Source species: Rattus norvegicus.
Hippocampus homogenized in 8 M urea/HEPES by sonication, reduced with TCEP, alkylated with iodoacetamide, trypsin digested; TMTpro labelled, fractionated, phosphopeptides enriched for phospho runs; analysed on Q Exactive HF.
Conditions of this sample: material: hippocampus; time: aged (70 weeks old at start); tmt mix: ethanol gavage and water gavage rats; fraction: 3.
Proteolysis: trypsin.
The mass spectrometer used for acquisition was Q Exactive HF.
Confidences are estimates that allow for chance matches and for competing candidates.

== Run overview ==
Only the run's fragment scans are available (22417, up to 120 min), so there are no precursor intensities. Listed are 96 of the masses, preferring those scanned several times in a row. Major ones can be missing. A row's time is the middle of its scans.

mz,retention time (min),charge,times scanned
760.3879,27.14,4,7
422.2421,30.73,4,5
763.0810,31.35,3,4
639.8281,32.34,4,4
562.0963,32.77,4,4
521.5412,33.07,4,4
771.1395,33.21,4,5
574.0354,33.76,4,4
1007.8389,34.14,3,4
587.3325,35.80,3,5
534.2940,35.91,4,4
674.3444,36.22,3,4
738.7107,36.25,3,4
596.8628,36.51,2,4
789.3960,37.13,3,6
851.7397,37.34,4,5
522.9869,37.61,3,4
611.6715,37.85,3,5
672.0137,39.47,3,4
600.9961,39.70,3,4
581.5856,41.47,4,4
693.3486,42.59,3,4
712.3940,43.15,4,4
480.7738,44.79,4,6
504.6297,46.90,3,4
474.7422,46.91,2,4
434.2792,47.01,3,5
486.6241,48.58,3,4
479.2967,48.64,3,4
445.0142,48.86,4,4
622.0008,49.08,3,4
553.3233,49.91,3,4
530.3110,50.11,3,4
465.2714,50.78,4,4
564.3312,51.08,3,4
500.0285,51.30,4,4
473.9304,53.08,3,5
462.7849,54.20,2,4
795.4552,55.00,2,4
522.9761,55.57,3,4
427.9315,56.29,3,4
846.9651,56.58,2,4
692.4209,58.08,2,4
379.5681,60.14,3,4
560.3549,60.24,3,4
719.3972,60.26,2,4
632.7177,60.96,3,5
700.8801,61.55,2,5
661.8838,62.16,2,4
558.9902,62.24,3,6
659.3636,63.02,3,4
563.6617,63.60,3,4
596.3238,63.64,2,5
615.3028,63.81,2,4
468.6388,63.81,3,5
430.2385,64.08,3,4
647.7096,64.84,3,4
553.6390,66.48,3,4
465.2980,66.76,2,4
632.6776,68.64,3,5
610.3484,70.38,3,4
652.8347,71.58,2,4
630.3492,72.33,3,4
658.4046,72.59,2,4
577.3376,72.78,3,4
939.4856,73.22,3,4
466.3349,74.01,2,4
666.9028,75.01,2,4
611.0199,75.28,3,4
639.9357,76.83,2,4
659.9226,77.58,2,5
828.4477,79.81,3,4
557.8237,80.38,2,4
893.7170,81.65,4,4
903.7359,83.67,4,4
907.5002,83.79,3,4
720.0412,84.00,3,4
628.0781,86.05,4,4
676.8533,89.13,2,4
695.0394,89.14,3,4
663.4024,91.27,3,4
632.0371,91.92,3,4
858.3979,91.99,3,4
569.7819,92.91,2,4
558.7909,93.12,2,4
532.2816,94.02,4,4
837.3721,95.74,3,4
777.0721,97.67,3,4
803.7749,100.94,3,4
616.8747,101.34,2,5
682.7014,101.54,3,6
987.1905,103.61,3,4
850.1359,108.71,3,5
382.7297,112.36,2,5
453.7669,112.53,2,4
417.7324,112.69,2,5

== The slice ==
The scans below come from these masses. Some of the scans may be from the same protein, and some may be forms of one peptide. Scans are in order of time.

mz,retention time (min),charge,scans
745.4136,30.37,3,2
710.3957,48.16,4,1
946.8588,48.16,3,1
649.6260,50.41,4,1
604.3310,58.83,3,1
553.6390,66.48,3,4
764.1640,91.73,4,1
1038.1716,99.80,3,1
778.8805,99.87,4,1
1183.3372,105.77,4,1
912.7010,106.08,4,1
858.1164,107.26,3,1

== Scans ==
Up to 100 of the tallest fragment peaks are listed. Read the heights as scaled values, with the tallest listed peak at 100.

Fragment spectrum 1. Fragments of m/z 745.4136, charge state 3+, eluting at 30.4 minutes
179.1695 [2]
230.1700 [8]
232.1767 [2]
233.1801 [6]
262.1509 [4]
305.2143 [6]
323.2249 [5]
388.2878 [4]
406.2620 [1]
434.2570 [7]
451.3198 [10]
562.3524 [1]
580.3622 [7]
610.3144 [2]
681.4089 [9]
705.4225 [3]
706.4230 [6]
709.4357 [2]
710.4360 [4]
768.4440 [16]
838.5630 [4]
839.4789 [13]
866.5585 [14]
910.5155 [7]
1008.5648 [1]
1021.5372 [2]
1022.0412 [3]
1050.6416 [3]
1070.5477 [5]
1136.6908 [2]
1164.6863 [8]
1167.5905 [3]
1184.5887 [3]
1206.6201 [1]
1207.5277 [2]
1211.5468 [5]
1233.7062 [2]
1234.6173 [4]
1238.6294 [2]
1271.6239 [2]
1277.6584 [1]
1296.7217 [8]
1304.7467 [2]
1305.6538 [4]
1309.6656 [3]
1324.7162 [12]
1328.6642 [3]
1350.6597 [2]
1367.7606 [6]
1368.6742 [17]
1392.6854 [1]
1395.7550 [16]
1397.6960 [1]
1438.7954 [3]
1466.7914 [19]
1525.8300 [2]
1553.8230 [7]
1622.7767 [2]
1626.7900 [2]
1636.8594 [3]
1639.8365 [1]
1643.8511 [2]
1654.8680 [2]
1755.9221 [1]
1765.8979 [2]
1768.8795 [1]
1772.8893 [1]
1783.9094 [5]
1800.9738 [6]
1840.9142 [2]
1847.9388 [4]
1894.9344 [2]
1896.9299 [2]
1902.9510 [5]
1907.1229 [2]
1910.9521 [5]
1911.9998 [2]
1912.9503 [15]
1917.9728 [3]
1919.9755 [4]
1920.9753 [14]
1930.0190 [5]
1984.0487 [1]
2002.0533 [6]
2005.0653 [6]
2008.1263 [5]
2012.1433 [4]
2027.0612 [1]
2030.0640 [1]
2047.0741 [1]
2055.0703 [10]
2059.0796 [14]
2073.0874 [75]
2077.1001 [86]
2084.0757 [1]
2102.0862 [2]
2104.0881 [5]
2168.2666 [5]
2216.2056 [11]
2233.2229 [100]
Ranked matches: {"[TMTpro]-EK[TMTpro]PSNC[Carbamidomethyl]AASTEK[TMTpro]": "99%"}
Protein: Nuclear receptor subfamily 2 group C member 2 (Nr2c2, P55094)
Explained peaks: b8 (1466.7914), y10 (1368.6742), b7 (1395.7550), y4 (768.4440), b2 (866.5585), y5 (839.4789), b6 (1324.7162), y1 (451.3198), y3 (681.4089), a6 (1296.7217), b5 (1164.6863), b1 (434.2570), b9 (1553.8230), y6 (910.5155), y2 (580.3622), a7 (1367.7606), tag ion (305.2143), y11 (1800.9738), b11 (1783.9094), y7 (1070.5477), a2 (838.5630), a8 (1438.7954), b10-18 (1636.8594), b4 (1050.6416), y8 (1184.5887), b10 (1654.8680), b11-18 (1765.8979), y10-18 (1350.6597), a9 (1525.8300), y9 (1271.6239), a5 (1136.6908), y2-18 (562.3524), a1 (406.2620), a11 (1755.9221)

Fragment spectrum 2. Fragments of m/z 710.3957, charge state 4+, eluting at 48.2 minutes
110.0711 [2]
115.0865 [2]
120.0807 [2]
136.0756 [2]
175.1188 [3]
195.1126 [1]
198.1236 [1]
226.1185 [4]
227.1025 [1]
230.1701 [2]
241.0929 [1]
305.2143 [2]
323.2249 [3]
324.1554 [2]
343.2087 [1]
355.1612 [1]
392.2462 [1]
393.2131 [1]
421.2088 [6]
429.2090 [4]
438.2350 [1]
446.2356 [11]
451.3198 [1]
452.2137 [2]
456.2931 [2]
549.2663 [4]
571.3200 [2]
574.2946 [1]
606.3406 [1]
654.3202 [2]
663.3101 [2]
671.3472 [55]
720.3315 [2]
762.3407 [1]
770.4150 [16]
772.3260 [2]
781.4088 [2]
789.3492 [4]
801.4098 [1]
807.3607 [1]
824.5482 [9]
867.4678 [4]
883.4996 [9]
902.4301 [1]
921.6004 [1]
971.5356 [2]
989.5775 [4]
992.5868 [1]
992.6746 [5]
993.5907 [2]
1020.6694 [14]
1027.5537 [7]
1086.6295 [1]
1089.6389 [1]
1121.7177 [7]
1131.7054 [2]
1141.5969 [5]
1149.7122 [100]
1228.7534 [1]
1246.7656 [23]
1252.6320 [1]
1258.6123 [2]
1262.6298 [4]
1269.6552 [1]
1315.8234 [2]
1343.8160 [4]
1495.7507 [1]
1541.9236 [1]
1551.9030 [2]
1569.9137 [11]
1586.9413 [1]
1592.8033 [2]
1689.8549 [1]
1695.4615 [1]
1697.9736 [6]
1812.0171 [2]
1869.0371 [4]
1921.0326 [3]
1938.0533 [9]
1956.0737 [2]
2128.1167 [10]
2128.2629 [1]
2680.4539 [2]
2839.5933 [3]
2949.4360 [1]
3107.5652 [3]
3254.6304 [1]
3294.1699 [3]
Ranked matches: {"[TMTpro]-SK[TMTpro]PVEPPPEQNGSIVPQPSSR": "99%"}
Protein: Synaptosomal-associated protein 29 (Snap29, F7FPA1)
Explained peaks: b5 (1149.7122), y6 (671.3472), b6 (1246.7656), y7 (770.4150), b4 (1020.6694), y4 (446.2356), b9 (1569.9137), b13-18 (1938.0533), b2 (824.5482), y8 (883.4996), y10 (1027.5537), a5 (1121.7177), b10 (1697.9736), internal-EPPP (421.2088), y11 (1141.5969), a4 (992.6746), b12 (1869.0371), internal-PPPEQ (549.2663), b7 (1343.8160), y4-17 (429.2090), internal-PQ (226.1185), y1 (175.1188), y6-17 (654.3202), internal-PPEQ (452.2137), internal-EPP (324.1554), y15 (1592.8033), b9-18 (1551.9030), internal-PPPEQN (663.3101), b13 (1956.0737), b5-18 (1131.7054), a7 (1315.8234), b11 (1812.0171), tag ion (305.2143), y12 (1269.6552), internal-PP (195.1126), internal-PEQ (355.1612), internal-EP (227.1025), y5 (574.2946), y14 (1495.7507), y16 (1689.8549), a9 (1541.9236), b3 (921.6004), y12-17 (1252.6320), internal-PQ-28 (198.1236), b6-18 (1228.7534), b1 (392.2462)

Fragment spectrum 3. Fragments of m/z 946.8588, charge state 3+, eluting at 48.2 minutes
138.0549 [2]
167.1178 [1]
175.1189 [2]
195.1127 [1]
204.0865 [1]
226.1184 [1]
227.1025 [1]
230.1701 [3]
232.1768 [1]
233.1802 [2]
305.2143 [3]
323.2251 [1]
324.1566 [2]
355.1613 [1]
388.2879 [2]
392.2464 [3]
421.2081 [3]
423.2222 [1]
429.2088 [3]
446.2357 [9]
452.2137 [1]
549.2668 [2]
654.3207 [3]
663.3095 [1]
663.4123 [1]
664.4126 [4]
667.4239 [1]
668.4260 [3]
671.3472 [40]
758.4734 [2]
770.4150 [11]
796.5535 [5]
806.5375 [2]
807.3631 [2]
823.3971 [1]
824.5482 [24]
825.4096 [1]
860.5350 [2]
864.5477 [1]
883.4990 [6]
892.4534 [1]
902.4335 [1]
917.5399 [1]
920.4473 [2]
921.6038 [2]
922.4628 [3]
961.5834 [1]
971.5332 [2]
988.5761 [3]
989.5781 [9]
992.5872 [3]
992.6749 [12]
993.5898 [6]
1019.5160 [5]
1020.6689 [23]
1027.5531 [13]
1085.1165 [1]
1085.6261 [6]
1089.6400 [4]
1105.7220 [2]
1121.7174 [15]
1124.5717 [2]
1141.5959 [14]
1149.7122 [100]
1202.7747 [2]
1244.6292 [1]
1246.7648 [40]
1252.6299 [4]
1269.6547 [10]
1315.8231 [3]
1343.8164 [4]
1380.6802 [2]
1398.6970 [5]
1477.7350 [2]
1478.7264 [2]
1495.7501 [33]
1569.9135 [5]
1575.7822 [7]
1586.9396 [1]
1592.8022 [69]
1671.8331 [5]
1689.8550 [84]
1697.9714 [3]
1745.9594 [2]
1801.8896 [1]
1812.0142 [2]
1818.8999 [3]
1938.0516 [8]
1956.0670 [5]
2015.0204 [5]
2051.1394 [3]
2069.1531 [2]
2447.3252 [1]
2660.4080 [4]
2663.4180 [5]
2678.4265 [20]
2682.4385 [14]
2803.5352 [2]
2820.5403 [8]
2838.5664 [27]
The same neutral mass as scan 2, at another charge and at about the same time. Shared peaks include that scan's y7, y8, y10, y11, y12, y14, y15 and y16.
Ranked matches: {"[TMTpro]-SK[TMTpro]PVEPPPEQNGSIVPQPSSR": "99%"}
Protein: Synaptosomal-associated protein 29 (Snap29, F7FPA1)
Explained peaks: b5 (1149.7122), y16 (1689.8550), y15 (1592.8022), y6 (671.3472), b6 (1246.7648), y14 (1495.7501), prec (2838.5664), b2 (824.5482), b4 (1020.6689), a5 (1121.7174), y11 (1141.5959), y10 (1027.5531), a4 (992.6749), y7 (770.4150), y12 (1269.6547), y4 (446.2357), b13-18 (1938.0516), y15-17 (1575.7822), y8 (883.4990), y13 (1398.6970), a2 (796.5535), b9 (1569.9135), b13 (1956.0670), y16-18 (1671.8331), y19 (2015.0204), b7 (1343.8164), y12-17 (1252.6299), y4-17 (429.2088), b1 (392.2464), y17 (1818.8999), tag ion (305.2143), a7 (1315.8231), b10 (1697.9714), y6-17 (654.3207), internal-EPPP (421.2081), b14-18 (2051.1394), b11 (1812.0142), y1 (175.1189), b14 (2069.1531), y14-17 (1478.7264), internal-EPP (324.1566), internal-PPPEQ (549.2668), b3 (921.6038), internal-K[TMTpro]PVE (758.4734), y14-18 (1477.7350), y13-18 (1380.6802), y11-17 (1124.5717), b2-18 (806.5375), internal-PPPEQN (663.3095), internal-PP (195.1127), internal-PPEQ (452.2137), b7-18^2 (663.4123), y20 (2447.3252), internal-PQ (226.1184), internal-PP-28 (167.1178), internal-PEQ (355.1613), internal-PVEP (423.2222), internal-EP (227.1025)

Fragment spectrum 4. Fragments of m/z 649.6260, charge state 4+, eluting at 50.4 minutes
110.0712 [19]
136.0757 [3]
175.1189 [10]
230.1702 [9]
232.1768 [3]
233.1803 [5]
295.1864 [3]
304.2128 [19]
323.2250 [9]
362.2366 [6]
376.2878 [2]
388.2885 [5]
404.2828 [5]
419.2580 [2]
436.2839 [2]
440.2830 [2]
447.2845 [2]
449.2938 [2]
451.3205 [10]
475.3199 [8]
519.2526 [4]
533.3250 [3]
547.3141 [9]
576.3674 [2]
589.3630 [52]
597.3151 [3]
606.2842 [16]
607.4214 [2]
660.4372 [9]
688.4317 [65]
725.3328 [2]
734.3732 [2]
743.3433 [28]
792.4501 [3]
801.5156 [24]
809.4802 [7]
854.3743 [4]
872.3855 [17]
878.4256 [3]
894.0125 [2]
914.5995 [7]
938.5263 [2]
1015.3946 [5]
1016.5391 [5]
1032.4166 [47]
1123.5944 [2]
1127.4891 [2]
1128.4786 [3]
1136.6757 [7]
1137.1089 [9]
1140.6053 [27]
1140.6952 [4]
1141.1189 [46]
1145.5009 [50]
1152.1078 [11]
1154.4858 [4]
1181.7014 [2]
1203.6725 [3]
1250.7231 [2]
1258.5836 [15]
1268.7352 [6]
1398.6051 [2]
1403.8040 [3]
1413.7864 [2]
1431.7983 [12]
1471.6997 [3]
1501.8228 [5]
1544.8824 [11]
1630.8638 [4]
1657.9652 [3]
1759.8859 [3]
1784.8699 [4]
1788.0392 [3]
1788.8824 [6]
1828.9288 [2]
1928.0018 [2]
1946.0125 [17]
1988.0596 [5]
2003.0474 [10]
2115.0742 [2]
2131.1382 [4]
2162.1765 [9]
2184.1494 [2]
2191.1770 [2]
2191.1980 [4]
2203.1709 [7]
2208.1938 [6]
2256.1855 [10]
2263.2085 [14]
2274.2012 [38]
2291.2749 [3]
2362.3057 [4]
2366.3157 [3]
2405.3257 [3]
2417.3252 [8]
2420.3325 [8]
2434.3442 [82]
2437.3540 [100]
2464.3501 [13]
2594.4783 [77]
Ranked matches: {"[TMTpro]-VK[TMTpro]EESSYLLESN[Deamidated]RK[TMTpro]": "90%"}
Protein: Protein RUFY3 (Rufy3, Q5FVJ0)
Explained peaks: y2^2 (304.2128), b7 (1431.7983), b8 (1544.8824), y1 (451.3205), y4 (809.4802), b6 (1268.7352), b1 (404.2828), y10 (1501.8228), y11 (1630.8638), y4-17 (792.4501), b9 (1657.9652), Y immonium (136.0757), a7 (1403.8040), b10^2 (894.0125), y2 (607.4214), b7-18 (1413.7864), a1 (376.2878), b6-18 (1250.7231), y5 (938.5263), b5 (1181.7014)

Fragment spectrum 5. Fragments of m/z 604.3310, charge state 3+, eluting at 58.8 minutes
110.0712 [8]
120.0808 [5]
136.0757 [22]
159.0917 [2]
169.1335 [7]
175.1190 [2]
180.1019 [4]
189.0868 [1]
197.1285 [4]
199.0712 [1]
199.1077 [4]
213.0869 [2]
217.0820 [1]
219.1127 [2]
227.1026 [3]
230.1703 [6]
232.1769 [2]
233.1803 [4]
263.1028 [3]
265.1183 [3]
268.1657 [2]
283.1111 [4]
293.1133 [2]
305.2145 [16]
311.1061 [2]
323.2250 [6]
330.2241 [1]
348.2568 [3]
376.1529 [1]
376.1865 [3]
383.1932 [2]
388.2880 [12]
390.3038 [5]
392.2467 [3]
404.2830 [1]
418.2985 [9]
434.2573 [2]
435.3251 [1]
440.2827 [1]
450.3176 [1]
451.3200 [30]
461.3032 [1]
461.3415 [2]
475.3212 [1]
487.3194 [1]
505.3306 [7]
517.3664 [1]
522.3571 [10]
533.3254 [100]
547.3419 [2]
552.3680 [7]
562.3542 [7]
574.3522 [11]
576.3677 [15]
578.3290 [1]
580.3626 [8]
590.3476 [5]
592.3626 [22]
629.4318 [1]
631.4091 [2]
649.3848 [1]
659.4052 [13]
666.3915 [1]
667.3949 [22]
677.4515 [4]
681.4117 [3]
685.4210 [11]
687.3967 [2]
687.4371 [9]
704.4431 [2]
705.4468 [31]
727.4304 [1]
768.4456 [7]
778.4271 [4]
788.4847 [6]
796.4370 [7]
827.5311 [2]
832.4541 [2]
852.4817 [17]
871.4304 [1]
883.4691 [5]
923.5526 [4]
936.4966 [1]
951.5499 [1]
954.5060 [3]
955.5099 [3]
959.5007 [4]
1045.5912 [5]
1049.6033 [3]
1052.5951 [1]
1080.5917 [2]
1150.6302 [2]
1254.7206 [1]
Ranked matches: {"[TMTpro]-SLSLM[Oxidation]YESEK[TMTpro]": "99%"}
Protein: Synaptosomal-associated protein 29 (Snap29, F7FPA1)
Explained peaks: b4 (705.4468), y1 (451.3200), Y immonium (136.0757), b3 (592.3626), y3 (667.3949), b5 (852.4817), tag ion (305.2145), b3-18 (574.3522), b4-18 (687.4371), y2 (580.3626), y2-18 (562.3542), b2 (505.3306), y4 (796.4370), b5-64 (788.4847), y5 (959.5007), y4-18 (778.4271), a4 (677.4515), b1 (392.2467), b7-64 (1080.5917), y3-18 (649.3848), b6-64 (951.5499), b2-18 (487.3194)

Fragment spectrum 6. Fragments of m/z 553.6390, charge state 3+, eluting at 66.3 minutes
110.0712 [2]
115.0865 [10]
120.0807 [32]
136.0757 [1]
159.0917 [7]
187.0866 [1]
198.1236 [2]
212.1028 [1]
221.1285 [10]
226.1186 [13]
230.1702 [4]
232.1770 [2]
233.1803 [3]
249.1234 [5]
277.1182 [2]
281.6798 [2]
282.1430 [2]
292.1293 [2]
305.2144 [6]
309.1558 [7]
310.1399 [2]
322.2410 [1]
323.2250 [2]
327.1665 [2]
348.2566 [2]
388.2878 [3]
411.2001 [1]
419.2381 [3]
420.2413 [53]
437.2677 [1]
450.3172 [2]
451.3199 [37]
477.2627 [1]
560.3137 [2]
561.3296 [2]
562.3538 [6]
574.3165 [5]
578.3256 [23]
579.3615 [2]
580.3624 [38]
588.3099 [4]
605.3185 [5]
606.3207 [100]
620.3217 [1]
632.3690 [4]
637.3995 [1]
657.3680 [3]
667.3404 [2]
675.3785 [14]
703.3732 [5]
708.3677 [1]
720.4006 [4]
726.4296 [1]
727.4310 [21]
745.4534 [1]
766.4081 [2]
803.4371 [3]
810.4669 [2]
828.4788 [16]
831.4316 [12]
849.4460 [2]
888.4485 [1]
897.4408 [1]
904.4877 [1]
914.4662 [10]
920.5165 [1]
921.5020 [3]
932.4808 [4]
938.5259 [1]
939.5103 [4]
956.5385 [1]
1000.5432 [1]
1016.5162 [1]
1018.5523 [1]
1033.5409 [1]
Ranked matches: {"[TMTpro]-DWPQTFEK[TMTpro]": "99%"}
Protein: Trafficking protein particle complex subunit 9 (Trappc9, E9PU02)
Explained peaks: b2 (606.3207), b1 (420.2413), y2 (580.3624), y1 (451.3199), F immonium (120.0807), a2 (578.3256), y3 (727.4310), y4 (828.4788), a3 (675.3785), internal-PQ (226.1186), b4 (831.4316), b5-18 (914.4662), internal-TF-28 (221.1285), W immonium (159.0917), internal-PQT-18 (309.1558), y2-18 (562.3538), tag ion (305.2144), b3 (703.3732), internal-TF (249.1234), b5 (932.4808), y5-17 (939.5103), b2-18 (588.3099), a4 (803.4371), y2-18^2 (281.6798), y4-18 (810.4669), internal-PQT (327.1665), internal-FE (277.1182), internal-PQ-28 (198.1236), y5 (956.5385), y5-18 (938.5259), a5 (904.4877)

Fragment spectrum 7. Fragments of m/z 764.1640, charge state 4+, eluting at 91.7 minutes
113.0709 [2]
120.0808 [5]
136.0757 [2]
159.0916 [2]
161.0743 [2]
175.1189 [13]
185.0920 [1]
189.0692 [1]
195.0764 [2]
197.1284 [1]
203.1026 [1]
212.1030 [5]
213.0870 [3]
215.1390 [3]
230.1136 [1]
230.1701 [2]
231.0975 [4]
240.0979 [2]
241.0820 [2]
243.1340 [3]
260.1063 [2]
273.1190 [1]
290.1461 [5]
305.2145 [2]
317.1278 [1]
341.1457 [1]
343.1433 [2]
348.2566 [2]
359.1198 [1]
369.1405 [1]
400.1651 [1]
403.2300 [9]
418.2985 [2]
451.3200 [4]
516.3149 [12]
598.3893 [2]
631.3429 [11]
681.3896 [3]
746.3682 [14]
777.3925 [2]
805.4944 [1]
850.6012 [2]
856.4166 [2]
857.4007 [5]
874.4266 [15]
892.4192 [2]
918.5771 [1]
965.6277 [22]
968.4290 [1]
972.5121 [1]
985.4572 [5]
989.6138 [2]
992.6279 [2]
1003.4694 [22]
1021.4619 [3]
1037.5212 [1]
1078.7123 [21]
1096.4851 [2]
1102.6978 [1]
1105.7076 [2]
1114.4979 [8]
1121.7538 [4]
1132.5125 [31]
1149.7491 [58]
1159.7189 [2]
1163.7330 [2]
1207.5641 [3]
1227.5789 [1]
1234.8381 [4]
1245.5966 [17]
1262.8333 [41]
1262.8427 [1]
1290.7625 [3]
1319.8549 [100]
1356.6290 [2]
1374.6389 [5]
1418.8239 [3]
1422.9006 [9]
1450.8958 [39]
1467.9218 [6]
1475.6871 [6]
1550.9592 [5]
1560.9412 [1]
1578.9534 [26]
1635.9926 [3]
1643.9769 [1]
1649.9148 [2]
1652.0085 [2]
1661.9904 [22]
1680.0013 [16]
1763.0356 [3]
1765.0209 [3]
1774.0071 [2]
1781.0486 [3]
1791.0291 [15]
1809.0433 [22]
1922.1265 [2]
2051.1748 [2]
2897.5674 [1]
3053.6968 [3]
Ranked matches: {"[TMTpro]-LK[TMTpro]DIALGMQTEIEEQDDILDR": "99%"}
Protein: Synaptosomal-associated protein 29 (Snap29, F7FPA1)
Explained peaks: b7 (1319.8549), b5 (1149.7491), b6 (1262.8333), b8 (1450.8958), y9 (1132.5125), b9 (1578.9534), b11 (1809.0433), b3 (965.6277), b10-18 (1661.9904), y8 (1003.4694), b4 (1078.7123), y10 (1245.5966), b10 (1680.0013), b11-18 (1791.0291), y7 (874.4266), y6 (746.3682), y1 (175.1189), y4 (516.3149), y5 (631.3429), y3 (403.2300), a8 (1422.9006), y9-18 (1114.4979), y12 (1475.6871), a9 (1550.9592), y11 (1374.6389), internal-QT-18 (212.1030), y7-17 (857.4007), y2 (290.1461), y8-18 (985.4572), a6 (1234.8381), internal-TE (231.0975), a5 (1121.7538), a11 (1781.0486), internal-TE-18 (213.0870), internal-EI-28 (215.1390), internal-EI (243.1340), b12 (1922.1265), y11-18 (1356.6290), y7-18 (856.4166), b2 (850.6012), b1 (418.2985), internal-GM-28 (161.0743), tag ion (305.2145), b13 (2051.1748), internal-MQ (260.1063), a10 (1652.0085), y2-17 (273.1190), internal-GM (189.0692), internal-TE-28 (203.1026), y10-18 (1227.5789), b9-18 (1560.9412), internal-QT (230.1136), internal-QDD (359.1198), internal-GMQ (317.1278)

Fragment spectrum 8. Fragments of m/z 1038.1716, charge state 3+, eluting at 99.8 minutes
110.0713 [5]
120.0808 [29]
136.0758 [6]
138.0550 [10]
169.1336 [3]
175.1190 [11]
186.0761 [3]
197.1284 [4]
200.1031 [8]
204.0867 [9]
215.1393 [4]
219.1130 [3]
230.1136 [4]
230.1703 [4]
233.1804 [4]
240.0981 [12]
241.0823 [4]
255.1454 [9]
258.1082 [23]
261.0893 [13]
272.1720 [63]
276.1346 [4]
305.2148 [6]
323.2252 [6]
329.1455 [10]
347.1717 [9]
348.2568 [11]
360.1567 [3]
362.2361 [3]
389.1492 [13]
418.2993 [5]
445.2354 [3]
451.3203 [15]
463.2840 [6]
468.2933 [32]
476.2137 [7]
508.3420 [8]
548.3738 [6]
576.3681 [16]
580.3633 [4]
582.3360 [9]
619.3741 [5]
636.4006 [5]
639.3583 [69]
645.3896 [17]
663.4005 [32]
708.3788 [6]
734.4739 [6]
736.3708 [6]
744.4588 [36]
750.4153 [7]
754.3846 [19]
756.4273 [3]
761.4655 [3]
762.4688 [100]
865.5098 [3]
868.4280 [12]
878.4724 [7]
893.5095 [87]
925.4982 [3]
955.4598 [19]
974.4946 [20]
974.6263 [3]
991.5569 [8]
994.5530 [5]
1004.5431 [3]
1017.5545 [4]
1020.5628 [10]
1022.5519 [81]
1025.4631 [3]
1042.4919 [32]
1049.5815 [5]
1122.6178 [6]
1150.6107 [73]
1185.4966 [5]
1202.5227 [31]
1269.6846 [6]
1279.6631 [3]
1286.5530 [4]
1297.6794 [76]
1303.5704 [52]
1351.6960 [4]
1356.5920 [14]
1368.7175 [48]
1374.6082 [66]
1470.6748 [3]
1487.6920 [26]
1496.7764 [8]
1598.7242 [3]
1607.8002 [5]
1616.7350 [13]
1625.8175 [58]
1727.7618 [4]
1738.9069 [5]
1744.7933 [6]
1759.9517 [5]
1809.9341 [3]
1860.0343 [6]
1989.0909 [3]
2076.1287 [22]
Ranked matches: {"[TMTpro]-GTLSVMEQFAQEIATC[Carbamidomethyl]SSNN[Deamidated]GNPVPR": "99%"}
Protein: Basal cell adhesion molecule (Bcam, Q9ESS6)
Explained peaks: b5 (762.4688), b6 (893.5095), b7 (1022.5519), b9 (1297.6794), b8 (1150.6107), y6 (639.3583), y13 (1374.6082), y2 (272.1720), b12 (1625.8175), y12 (1303.5704), b10 (1368.7175), b5-18 (744.4588), y10 (1042.4919), y4 (468.2933), b4 (663.4005), y11 (1202.5227), F immonium (120.0808), y14 (1487.6920), internal-EQ (258.1082), y7 (754.3846), y9 (955.4598), b4-18 (645.3896), b3 (576.3681), y13-18 (1356.5920), internal-ME (261.0893), y15 (1616.7350), internal-MEQ (389.1492), y8 (868.4280), internal-EQ-18 (240.0981), y1 (175.1190), internal-AQE (329.1455), y2-17 (255.1454), internal-QFA (347.1717), y5 (582.3360), internal-AQ (200.1031), b11 (1496.7764), internal-EQFA (476.2137), tag ion (305.2148), a8 (1122.6178), a9 (1269.6846), b2 (463.2840), a5 (734.4739), a3 (548.3738), y16 (1744.7933), b12-18 (1607.8002), a7 (994.5530), y11-17 (1185.4966), b13 (1738.9069), b10-17 (1351.6960), y16-17 (1727.7618), internal-PV (197.1284), y12-17 (1286.5530), internal-QF (276.1346), internal-TL (215.1393), internal-EQ-28 (230.1136), y14-17 (1470.6748), internal-PV-28 (169.1336), y15-18 (1598.7242), b1 (362.2361), internal-FA (219.1130), a6 (865.5098), b7-18 (1004.5431), b9-18 (1279.6631), b14 (1809.9341), y10-17 (1025.4631), internal-VME (360.1567)

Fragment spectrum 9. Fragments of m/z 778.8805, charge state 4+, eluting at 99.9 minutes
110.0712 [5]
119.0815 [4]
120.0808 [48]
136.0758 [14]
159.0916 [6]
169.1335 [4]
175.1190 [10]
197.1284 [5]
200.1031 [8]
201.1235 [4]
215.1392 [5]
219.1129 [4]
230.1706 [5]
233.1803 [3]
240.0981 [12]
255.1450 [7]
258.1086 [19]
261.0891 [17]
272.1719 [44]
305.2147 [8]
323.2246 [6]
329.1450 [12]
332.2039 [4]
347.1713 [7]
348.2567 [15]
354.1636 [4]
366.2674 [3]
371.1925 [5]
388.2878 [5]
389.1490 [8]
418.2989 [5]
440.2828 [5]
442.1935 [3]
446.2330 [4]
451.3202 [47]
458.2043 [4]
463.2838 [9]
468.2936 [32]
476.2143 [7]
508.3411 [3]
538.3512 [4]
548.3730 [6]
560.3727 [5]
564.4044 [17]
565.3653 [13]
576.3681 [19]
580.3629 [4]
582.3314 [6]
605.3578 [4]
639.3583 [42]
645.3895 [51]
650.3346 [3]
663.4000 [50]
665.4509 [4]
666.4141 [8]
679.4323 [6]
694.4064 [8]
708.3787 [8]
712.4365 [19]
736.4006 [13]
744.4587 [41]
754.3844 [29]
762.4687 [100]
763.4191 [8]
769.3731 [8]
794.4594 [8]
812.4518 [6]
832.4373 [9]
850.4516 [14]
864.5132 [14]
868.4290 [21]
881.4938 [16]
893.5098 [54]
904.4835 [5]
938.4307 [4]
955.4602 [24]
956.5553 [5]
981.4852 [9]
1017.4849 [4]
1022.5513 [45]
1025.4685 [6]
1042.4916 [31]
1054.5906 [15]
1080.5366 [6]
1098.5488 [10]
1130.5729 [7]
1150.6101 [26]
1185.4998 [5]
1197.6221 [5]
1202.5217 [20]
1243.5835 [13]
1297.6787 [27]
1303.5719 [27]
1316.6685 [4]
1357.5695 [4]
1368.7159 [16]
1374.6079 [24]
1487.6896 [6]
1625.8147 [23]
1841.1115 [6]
Same neutral mass as scan 8, at another charge and at about the same time. Shared peaks include scan 8's y7, y8, y9, y10, y11, y12, y13 and y14.
Ranked matches: {"[TMTpro]-GTLSVMEQFAQEIATC[Carbamidomethyl]SSNN[Deamidated]GNPVPR": "99%"}
Protein: Basal cell adhesion molecule (Bcam, Q9ESS6)
Explained peaks: b5 (762.4687), b6 (893.5098), b4-18 (645.3895), b4 (663.4000), F immonium (120.0808), b7 (1022.5513), y2 (272.1719), y6 (639.3583), b5-18 (744.4587), y4 (468.2936), y10 (1042.4916), y7 (754.3844), b9 (1297.6787), y12 (1303.5719), b8 (1150.6101), y13 (1374.6079), y9 (955.4602), b12 (1625.8147), y8 (868.4290), y11 (1202.5217), internal-EQ (258.1086), b3 (576.3681), internal-ME (261.0891), b10 (1368.7159), internal-AQE (329.1450), internal-EQ-18 (240.0981), y1 (175.1190), b2 (463.2838), tag ion (305.2147), internal-MEQ (389.1490), internal-AQ (200.1031), y2-17 (255.1450), internal-QFA (347.1713), internal-EQFA (476.2143), y14 (1487.6896), y5 (582.3314), y10-17 (1025.4685), a3 (548.3730), internal-PV (197.1284), internal-TL (215.1392), internal-QEI (371.1925), y11-17 (1185.4998), internal-PV-28 (169.1335), y13-17 (1357.5695), y9-17 (938.4307), internal-FA (219.1129), internal-LS (201.1235)

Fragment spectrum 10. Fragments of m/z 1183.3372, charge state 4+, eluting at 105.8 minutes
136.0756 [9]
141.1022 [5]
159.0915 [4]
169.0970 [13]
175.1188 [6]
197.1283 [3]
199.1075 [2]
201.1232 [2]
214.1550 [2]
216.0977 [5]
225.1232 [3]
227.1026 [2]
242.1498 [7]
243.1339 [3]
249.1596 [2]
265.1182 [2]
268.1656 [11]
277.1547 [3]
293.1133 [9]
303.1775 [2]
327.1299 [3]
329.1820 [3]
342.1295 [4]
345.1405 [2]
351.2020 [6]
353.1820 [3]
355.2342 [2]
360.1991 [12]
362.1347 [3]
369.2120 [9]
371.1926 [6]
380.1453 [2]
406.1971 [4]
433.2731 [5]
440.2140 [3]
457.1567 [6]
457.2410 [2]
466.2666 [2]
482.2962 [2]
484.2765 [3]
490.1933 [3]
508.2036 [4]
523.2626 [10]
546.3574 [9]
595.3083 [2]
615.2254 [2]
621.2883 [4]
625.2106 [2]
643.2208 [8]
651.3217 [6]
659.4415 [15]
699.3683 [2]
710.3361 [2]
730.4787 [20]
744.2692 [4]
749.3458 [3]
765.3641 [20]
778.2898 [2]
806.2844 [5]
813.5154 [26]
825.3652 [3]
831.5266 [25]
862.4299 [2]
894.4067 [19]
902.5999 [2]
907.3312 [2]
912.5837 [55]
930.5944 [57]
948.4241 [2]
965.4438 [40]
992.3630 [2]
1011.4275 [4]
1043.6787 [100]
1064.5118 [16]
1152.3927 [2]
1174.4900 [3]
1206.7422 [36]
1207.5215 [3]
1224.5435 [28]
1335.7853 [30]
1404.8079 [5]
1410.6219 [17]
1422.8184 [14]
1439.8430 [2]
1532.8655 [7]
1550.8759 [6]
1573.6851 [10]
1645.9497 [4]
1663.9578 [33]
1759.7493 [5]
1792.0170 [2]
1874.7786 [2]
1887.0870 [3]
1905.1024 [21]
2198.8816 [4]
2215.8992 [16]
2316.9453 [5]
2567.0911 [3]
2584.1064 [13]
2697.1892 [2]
Ranked matches: {"[TMTpro]-QILATVIYESQLQLELPAVTPEDDGEYWC[Carbamidomethyl]VAENQYGQR": "99%"}
Protein: Myelin-associated glycoprotein (Mag, P07722)
Explained peaks: b7 (1043.6787), b6 (930.5944), b6-18 (912.5837), y8 (965.4438), b8 (1206.7422), b12 (1663.9578), b9 (1335.7853), y10 (1224.5435), b5-18 (813.5154), b5 (831.5266), b14 (1905.1024), y6 (765.3641), b4 (730.4787), y7 (894.4067), y11 (1410.6219), y9 (1064.5118), y18 (2215.8992), b3 (659.4415), b10 (1422.8184), y22 (2584.1064), internal-PA (169.0970), y3 (360.1991), internal-PAV (268.1656), y4 (523.2626), y12 (1573.6851), internal-PAVT (369.2120), internal-YE (293.1133), b2 (546.3574), Y immonium (136.0756), internal-PEDDGE (643.2208), internal-QL (242.1498), b11-18 (1532.8655), b11 (1550.8759), y5 (651.3217), y1 (175.1188), internal-QLE (371.1926), internal-PEDD (457.1567), b1 (433.2731), b10-18 (1404.8079), internal-PA-28 (141.1022), y14 (1759.7493), internal-SQ (216.0977), y19 (2316.9453), internal-IYE (406.1971), b12-18 (1645.9497), y18-17 (2198.8816), internal-PED (342.1295), internal-YESQ (508.2036), W immonium (159.0915), y22-17 (2567.0911), internal-QLE-18 (353.1820), internal-LQLE (484.2765), b14-18 (1887.0870), internal-YES-18 (362.1347), y10-17 (1207.5215), internal-LE (243.1339), internal-IY (277.1547), internal-SQL (329.1820), internal-ESQ-18 (327.1299), internal-LE-18 (225.1232), a6 (902.5999), internal-PE (227.1026), y8-17 (948.4241), internal-YES (380.1453), internal-SQLQ (457.2410), b13 (1792.0170), y2 (303.1775), internal-PAVTP (466.2666), y15 (1874.7786), internal-ESQ (345.1405), internal-LQL (355.2342), internal-YE-28 (265.1182), internal-QL-28 (214.1550), internal-TP (199.1075), internal-TV (201.1232), internal-PAVTPE (595.3083), y23 (2697.1892), internal-IY-28 (249.1596)

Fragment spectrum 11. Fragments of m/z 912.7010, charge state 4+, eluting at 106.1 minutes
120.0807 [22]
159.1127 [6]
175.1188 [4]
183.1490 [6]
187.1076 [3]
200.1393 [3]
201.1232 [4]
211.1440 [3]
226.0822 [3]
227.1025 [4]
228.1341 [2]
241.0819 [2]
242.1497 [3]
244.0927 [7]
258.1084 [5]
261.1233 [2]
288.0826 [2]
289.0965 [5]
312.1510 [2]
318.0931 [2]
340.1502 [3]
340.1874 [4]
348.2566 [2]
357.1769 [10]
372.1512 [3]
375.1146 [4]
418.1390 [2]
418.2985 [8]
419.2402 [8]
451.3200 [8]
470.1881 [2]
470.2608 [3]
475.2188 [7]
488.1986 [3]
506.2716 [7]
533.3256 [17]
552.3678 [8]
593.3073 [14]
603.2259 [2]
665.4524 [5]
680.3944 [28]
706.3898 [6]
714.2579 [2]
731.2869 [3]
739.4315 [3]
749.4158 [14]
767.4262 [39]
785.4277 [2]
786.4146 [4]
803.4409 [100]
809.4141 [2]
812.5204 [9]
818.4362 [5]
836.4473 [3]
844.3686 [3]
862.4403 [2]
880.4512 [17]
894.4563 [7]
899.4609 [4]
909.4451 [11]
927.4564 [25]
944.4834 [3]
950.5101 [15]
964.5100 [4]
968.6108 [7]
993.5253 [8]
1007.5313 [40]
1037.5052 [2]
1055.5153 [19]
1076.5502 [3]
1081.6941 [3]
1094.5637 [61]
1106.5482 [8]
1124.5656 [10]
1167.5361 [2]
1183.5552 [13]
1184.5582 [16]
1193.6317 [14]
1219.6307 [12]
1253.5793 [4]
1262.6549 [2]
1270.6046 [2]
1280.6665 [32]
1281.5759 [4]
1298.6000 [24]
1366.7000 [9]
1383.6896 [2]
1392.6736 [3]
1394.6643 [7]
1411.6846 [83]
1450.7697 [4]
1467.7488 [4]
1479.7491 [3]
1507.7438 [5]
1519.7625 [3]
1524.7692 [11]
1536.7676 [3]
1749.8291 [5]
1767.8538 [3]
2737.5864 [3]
Ranked matches: {"[TMTpro]-LDFSC[Carbamidomethyl]QENLLQDLSDDGISVSGFPLSSPFR": "99%"}
Protein: Trafficking protein particle complex subunit 9 (Trappc9, E9PU02)
Explained peaks: y7 (803.4409), b9 (1411.6846), y10 (1094.5637), y9 (1007.5313), b4 (767.4262), y12 (1280.6665), b3 (680.3944), b5 (927.4564), b8 (1298.6000), F immonium (120.0807), b6 (1055.5153), b2 (533.3256), b7 (1184.5582), y8 (950.5101), y5 (593.3073), b4-18 (749.4158), y11 (1193.6317), b10 (1524.7692), b5-18 (909.4451), internal-ENL (357.1769), b1 (418.2985), y3 (419.2402), b9-17 (1394.6643), internal-EN (244.0927), y4 (506.2716), y6 (706.3898), internal-PL-28 (183.1490), internal-SV-28 (159.1127), internal-QE (258.1084), b12-18 (1749.8291), b10-17 (1507.7438), internal-C[Carbamidomethyl]Q (289.0965), y1 (175.1188), y7-17 (786.4146), a5 (899.4609), y14 (1450.7697), internal-LS (201.1232), b8-17 (1281.5759), internal-SDDG (375.1146), b12 (1767.8538), internal-SV (187.1076), internal-QEN (372.1512), internal-PL (211.1440), a4 (739.4315), internal-EN-18 (226.0822), internal-LQ (242.1497), y10-18 (1076.5502), internal-ENLL (470.2608), internal-NL-28 (200.1393), y7-18 (785.4277), internal-NL (228.1341), a9 (1383.6896), b6-18 (1037.5052), a8 (1270.6046), internal-SDD (318.0931), internal-DDG (288.0826), y12-18 (1262.6549), b7-17 (1167.5361), internal-C[Carbamidomethyl]QE (418.1390)

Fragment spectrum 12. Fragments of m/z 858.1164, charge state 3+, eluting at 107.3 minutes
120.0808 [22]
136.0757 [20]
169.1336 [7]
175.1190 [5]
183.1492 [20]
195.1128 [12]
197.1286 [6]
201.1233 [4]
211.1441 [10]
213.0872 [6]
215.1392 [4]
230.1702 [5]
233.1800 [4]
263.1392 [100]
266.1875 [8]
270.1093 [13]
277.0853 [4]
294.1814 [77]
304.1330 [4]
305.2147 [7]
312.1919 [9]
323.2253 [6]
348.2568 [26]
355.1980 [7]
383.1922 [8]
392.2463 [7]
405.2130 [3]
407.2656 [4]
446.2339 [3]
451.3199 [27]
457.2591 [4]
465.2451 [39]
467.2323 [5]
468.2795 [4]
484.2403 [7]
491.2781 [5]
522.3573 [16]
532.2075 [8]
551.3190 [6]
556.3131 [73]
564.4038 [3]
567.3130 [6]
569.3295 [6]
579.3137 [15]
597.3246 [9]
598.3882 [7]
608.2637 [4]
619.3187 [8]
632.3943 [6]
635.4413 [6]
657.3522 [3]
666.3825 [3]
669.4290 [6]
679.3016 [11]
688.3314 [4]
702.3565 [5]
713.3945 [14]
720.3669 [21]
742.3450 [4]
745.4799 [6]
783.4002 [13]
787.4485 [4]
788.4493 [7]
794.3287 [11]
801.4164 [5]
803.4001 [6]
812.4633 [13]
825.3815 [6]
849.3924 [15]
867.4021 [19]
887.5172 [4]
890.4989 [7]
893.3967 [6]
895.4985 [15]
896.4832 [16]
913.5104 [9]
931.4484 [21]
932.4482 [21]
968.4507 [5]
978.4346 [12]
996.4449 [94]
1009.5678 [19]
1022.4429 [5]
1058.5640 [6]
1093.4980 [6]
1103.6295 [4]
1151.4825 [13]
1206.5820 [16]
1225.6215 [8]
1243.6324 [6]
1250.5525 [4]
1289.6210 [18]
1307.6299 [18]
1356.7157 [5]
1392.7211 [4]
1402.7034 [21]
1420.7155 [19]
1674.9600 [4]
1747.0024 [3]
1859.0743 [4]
Ranked matches: {"[TMTpro]-C[Carbamidomethyl]PGTM[Oxidation]EPITLPDGLTLPPVPF": "99%"}
Protein: Trafficking protein particle complex subunit 9 (Trappc9, E9PU02)
Explained peaks: y2 (263.1392), b6 (996.4449), internal-PPV (294.1814), y5 (556.3131), b1 (465.2451), F immonium (120.0808), b4 (720.3669), b10-18 (1402.7034), b6-64 (932.4482), internal-PI-28 (183.1492), b5 (867.4021), b10 (1420.7155), b9-18 (1289.6210), b9 (1307.6299), b8 (1206.5820), b5-18 (849.3924), internal-PDG (270.1093), b6-18 (978.4346), internal-PP (195.1128), internal-PI (211.1441), internal-PIT (312.1919), internal-PDGLTL (597.3246), internal-PGTM[Oxidation]E (532.2075), b3 (619.3187), internal-LPDG (383.1922), internal-PV-28 (169.1336), tag ion (305.2147), internal-PDGLT (484.2403), internal-PV (197.1286), b7 (1093.4980), internal-PD (213.0872), b9-64 (1243.6324), b5-64 (803.4001), b4-18 (702.3565), b10-64 (1356.7157), a6 (968.4507), a10 (1392.7211), internal-LPPV (407.2656), internal-M[Oxidation]E (277.0853), internal-IT (215.1392)

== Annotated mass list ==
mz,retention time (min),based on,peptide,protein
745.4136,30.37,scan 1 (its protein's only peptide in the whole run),[TMTpro]-EK[TMTpro]PSNC[Carbamidomethyl]AASTEK[TMTpro],Nr2c2 (rests on one peptide)
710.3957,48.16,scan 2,[TMTpro]-SK[TMTpro]PVEPPPEQNGSIVPQPSSR,Snap29
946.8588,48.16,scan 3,[TMTpro]-SK[TMTpro]PVEPPPEQNGSIVPQPSSR,Snap29
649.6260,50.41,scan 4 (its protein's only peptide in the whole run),[TMTpro]-VK[TMTpro]EESSYLLESN[Deamidated]RK[TMTpro],Rufy3 (rests on one peptide)
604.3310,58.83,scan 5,[TMTpro]-SLSLM[Oxidation]YESEK[TMTpro],Snap29
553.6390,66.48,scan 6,[TMTpro]-DWPQTFEK[TMTpro],Trappc9
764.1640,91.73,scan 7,[TMTpro]-LK[TMTpro]DIALGMQTEIEEQDDILDR,Snap29
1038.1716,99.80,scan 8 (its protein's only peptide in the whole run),[TMTpro]-GTLSVMEQFAQEIATC[Carbamidomethyl]SSNN[Deamidated]GNPVPR,Bcam (rests on one peptide)
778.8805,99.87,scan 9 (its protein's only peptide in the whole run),[TMTpro]-GTLSVMEQFAQEIATC[Carbamidomethyl]SSNN[Deamidated]GNPVPR,Bcam (rests on one peptide)
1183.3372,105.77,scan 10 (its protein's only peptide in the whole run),[TMTpro]-QILATVIYESQLQLELPAVTPEDDGEYWC[Carbamidomethyl]VAENQYGQR,Mag (rests on one peptide)
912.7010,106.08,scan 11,[TMTpro]-LDFSC[Carbamidomethyl]QENLLQDLSDDGISVSGFPLSSPFR,Trappc9
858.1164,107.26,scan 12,[TMTpro]-C[Carbamidomethyl]PGTM[Oxidation]EPITLPDGLTLPPVPF,Trappc9

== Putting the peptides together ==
- Scans 2, 3, 5 and 7: 3 peptides of Synaptosomal-associated protein 29 (Snap29, F7FPA1). These scans cover residues 63-72, 125-145 and 216-236 of its 258 residues.
- Scans 6, 11 and 12: 3 peptides of Trafficking protein particle complex subunit 9 (Trappc9, E9PU02). These scans cover residues 91-98, 505-525 and 787-816 of its 1139 residues.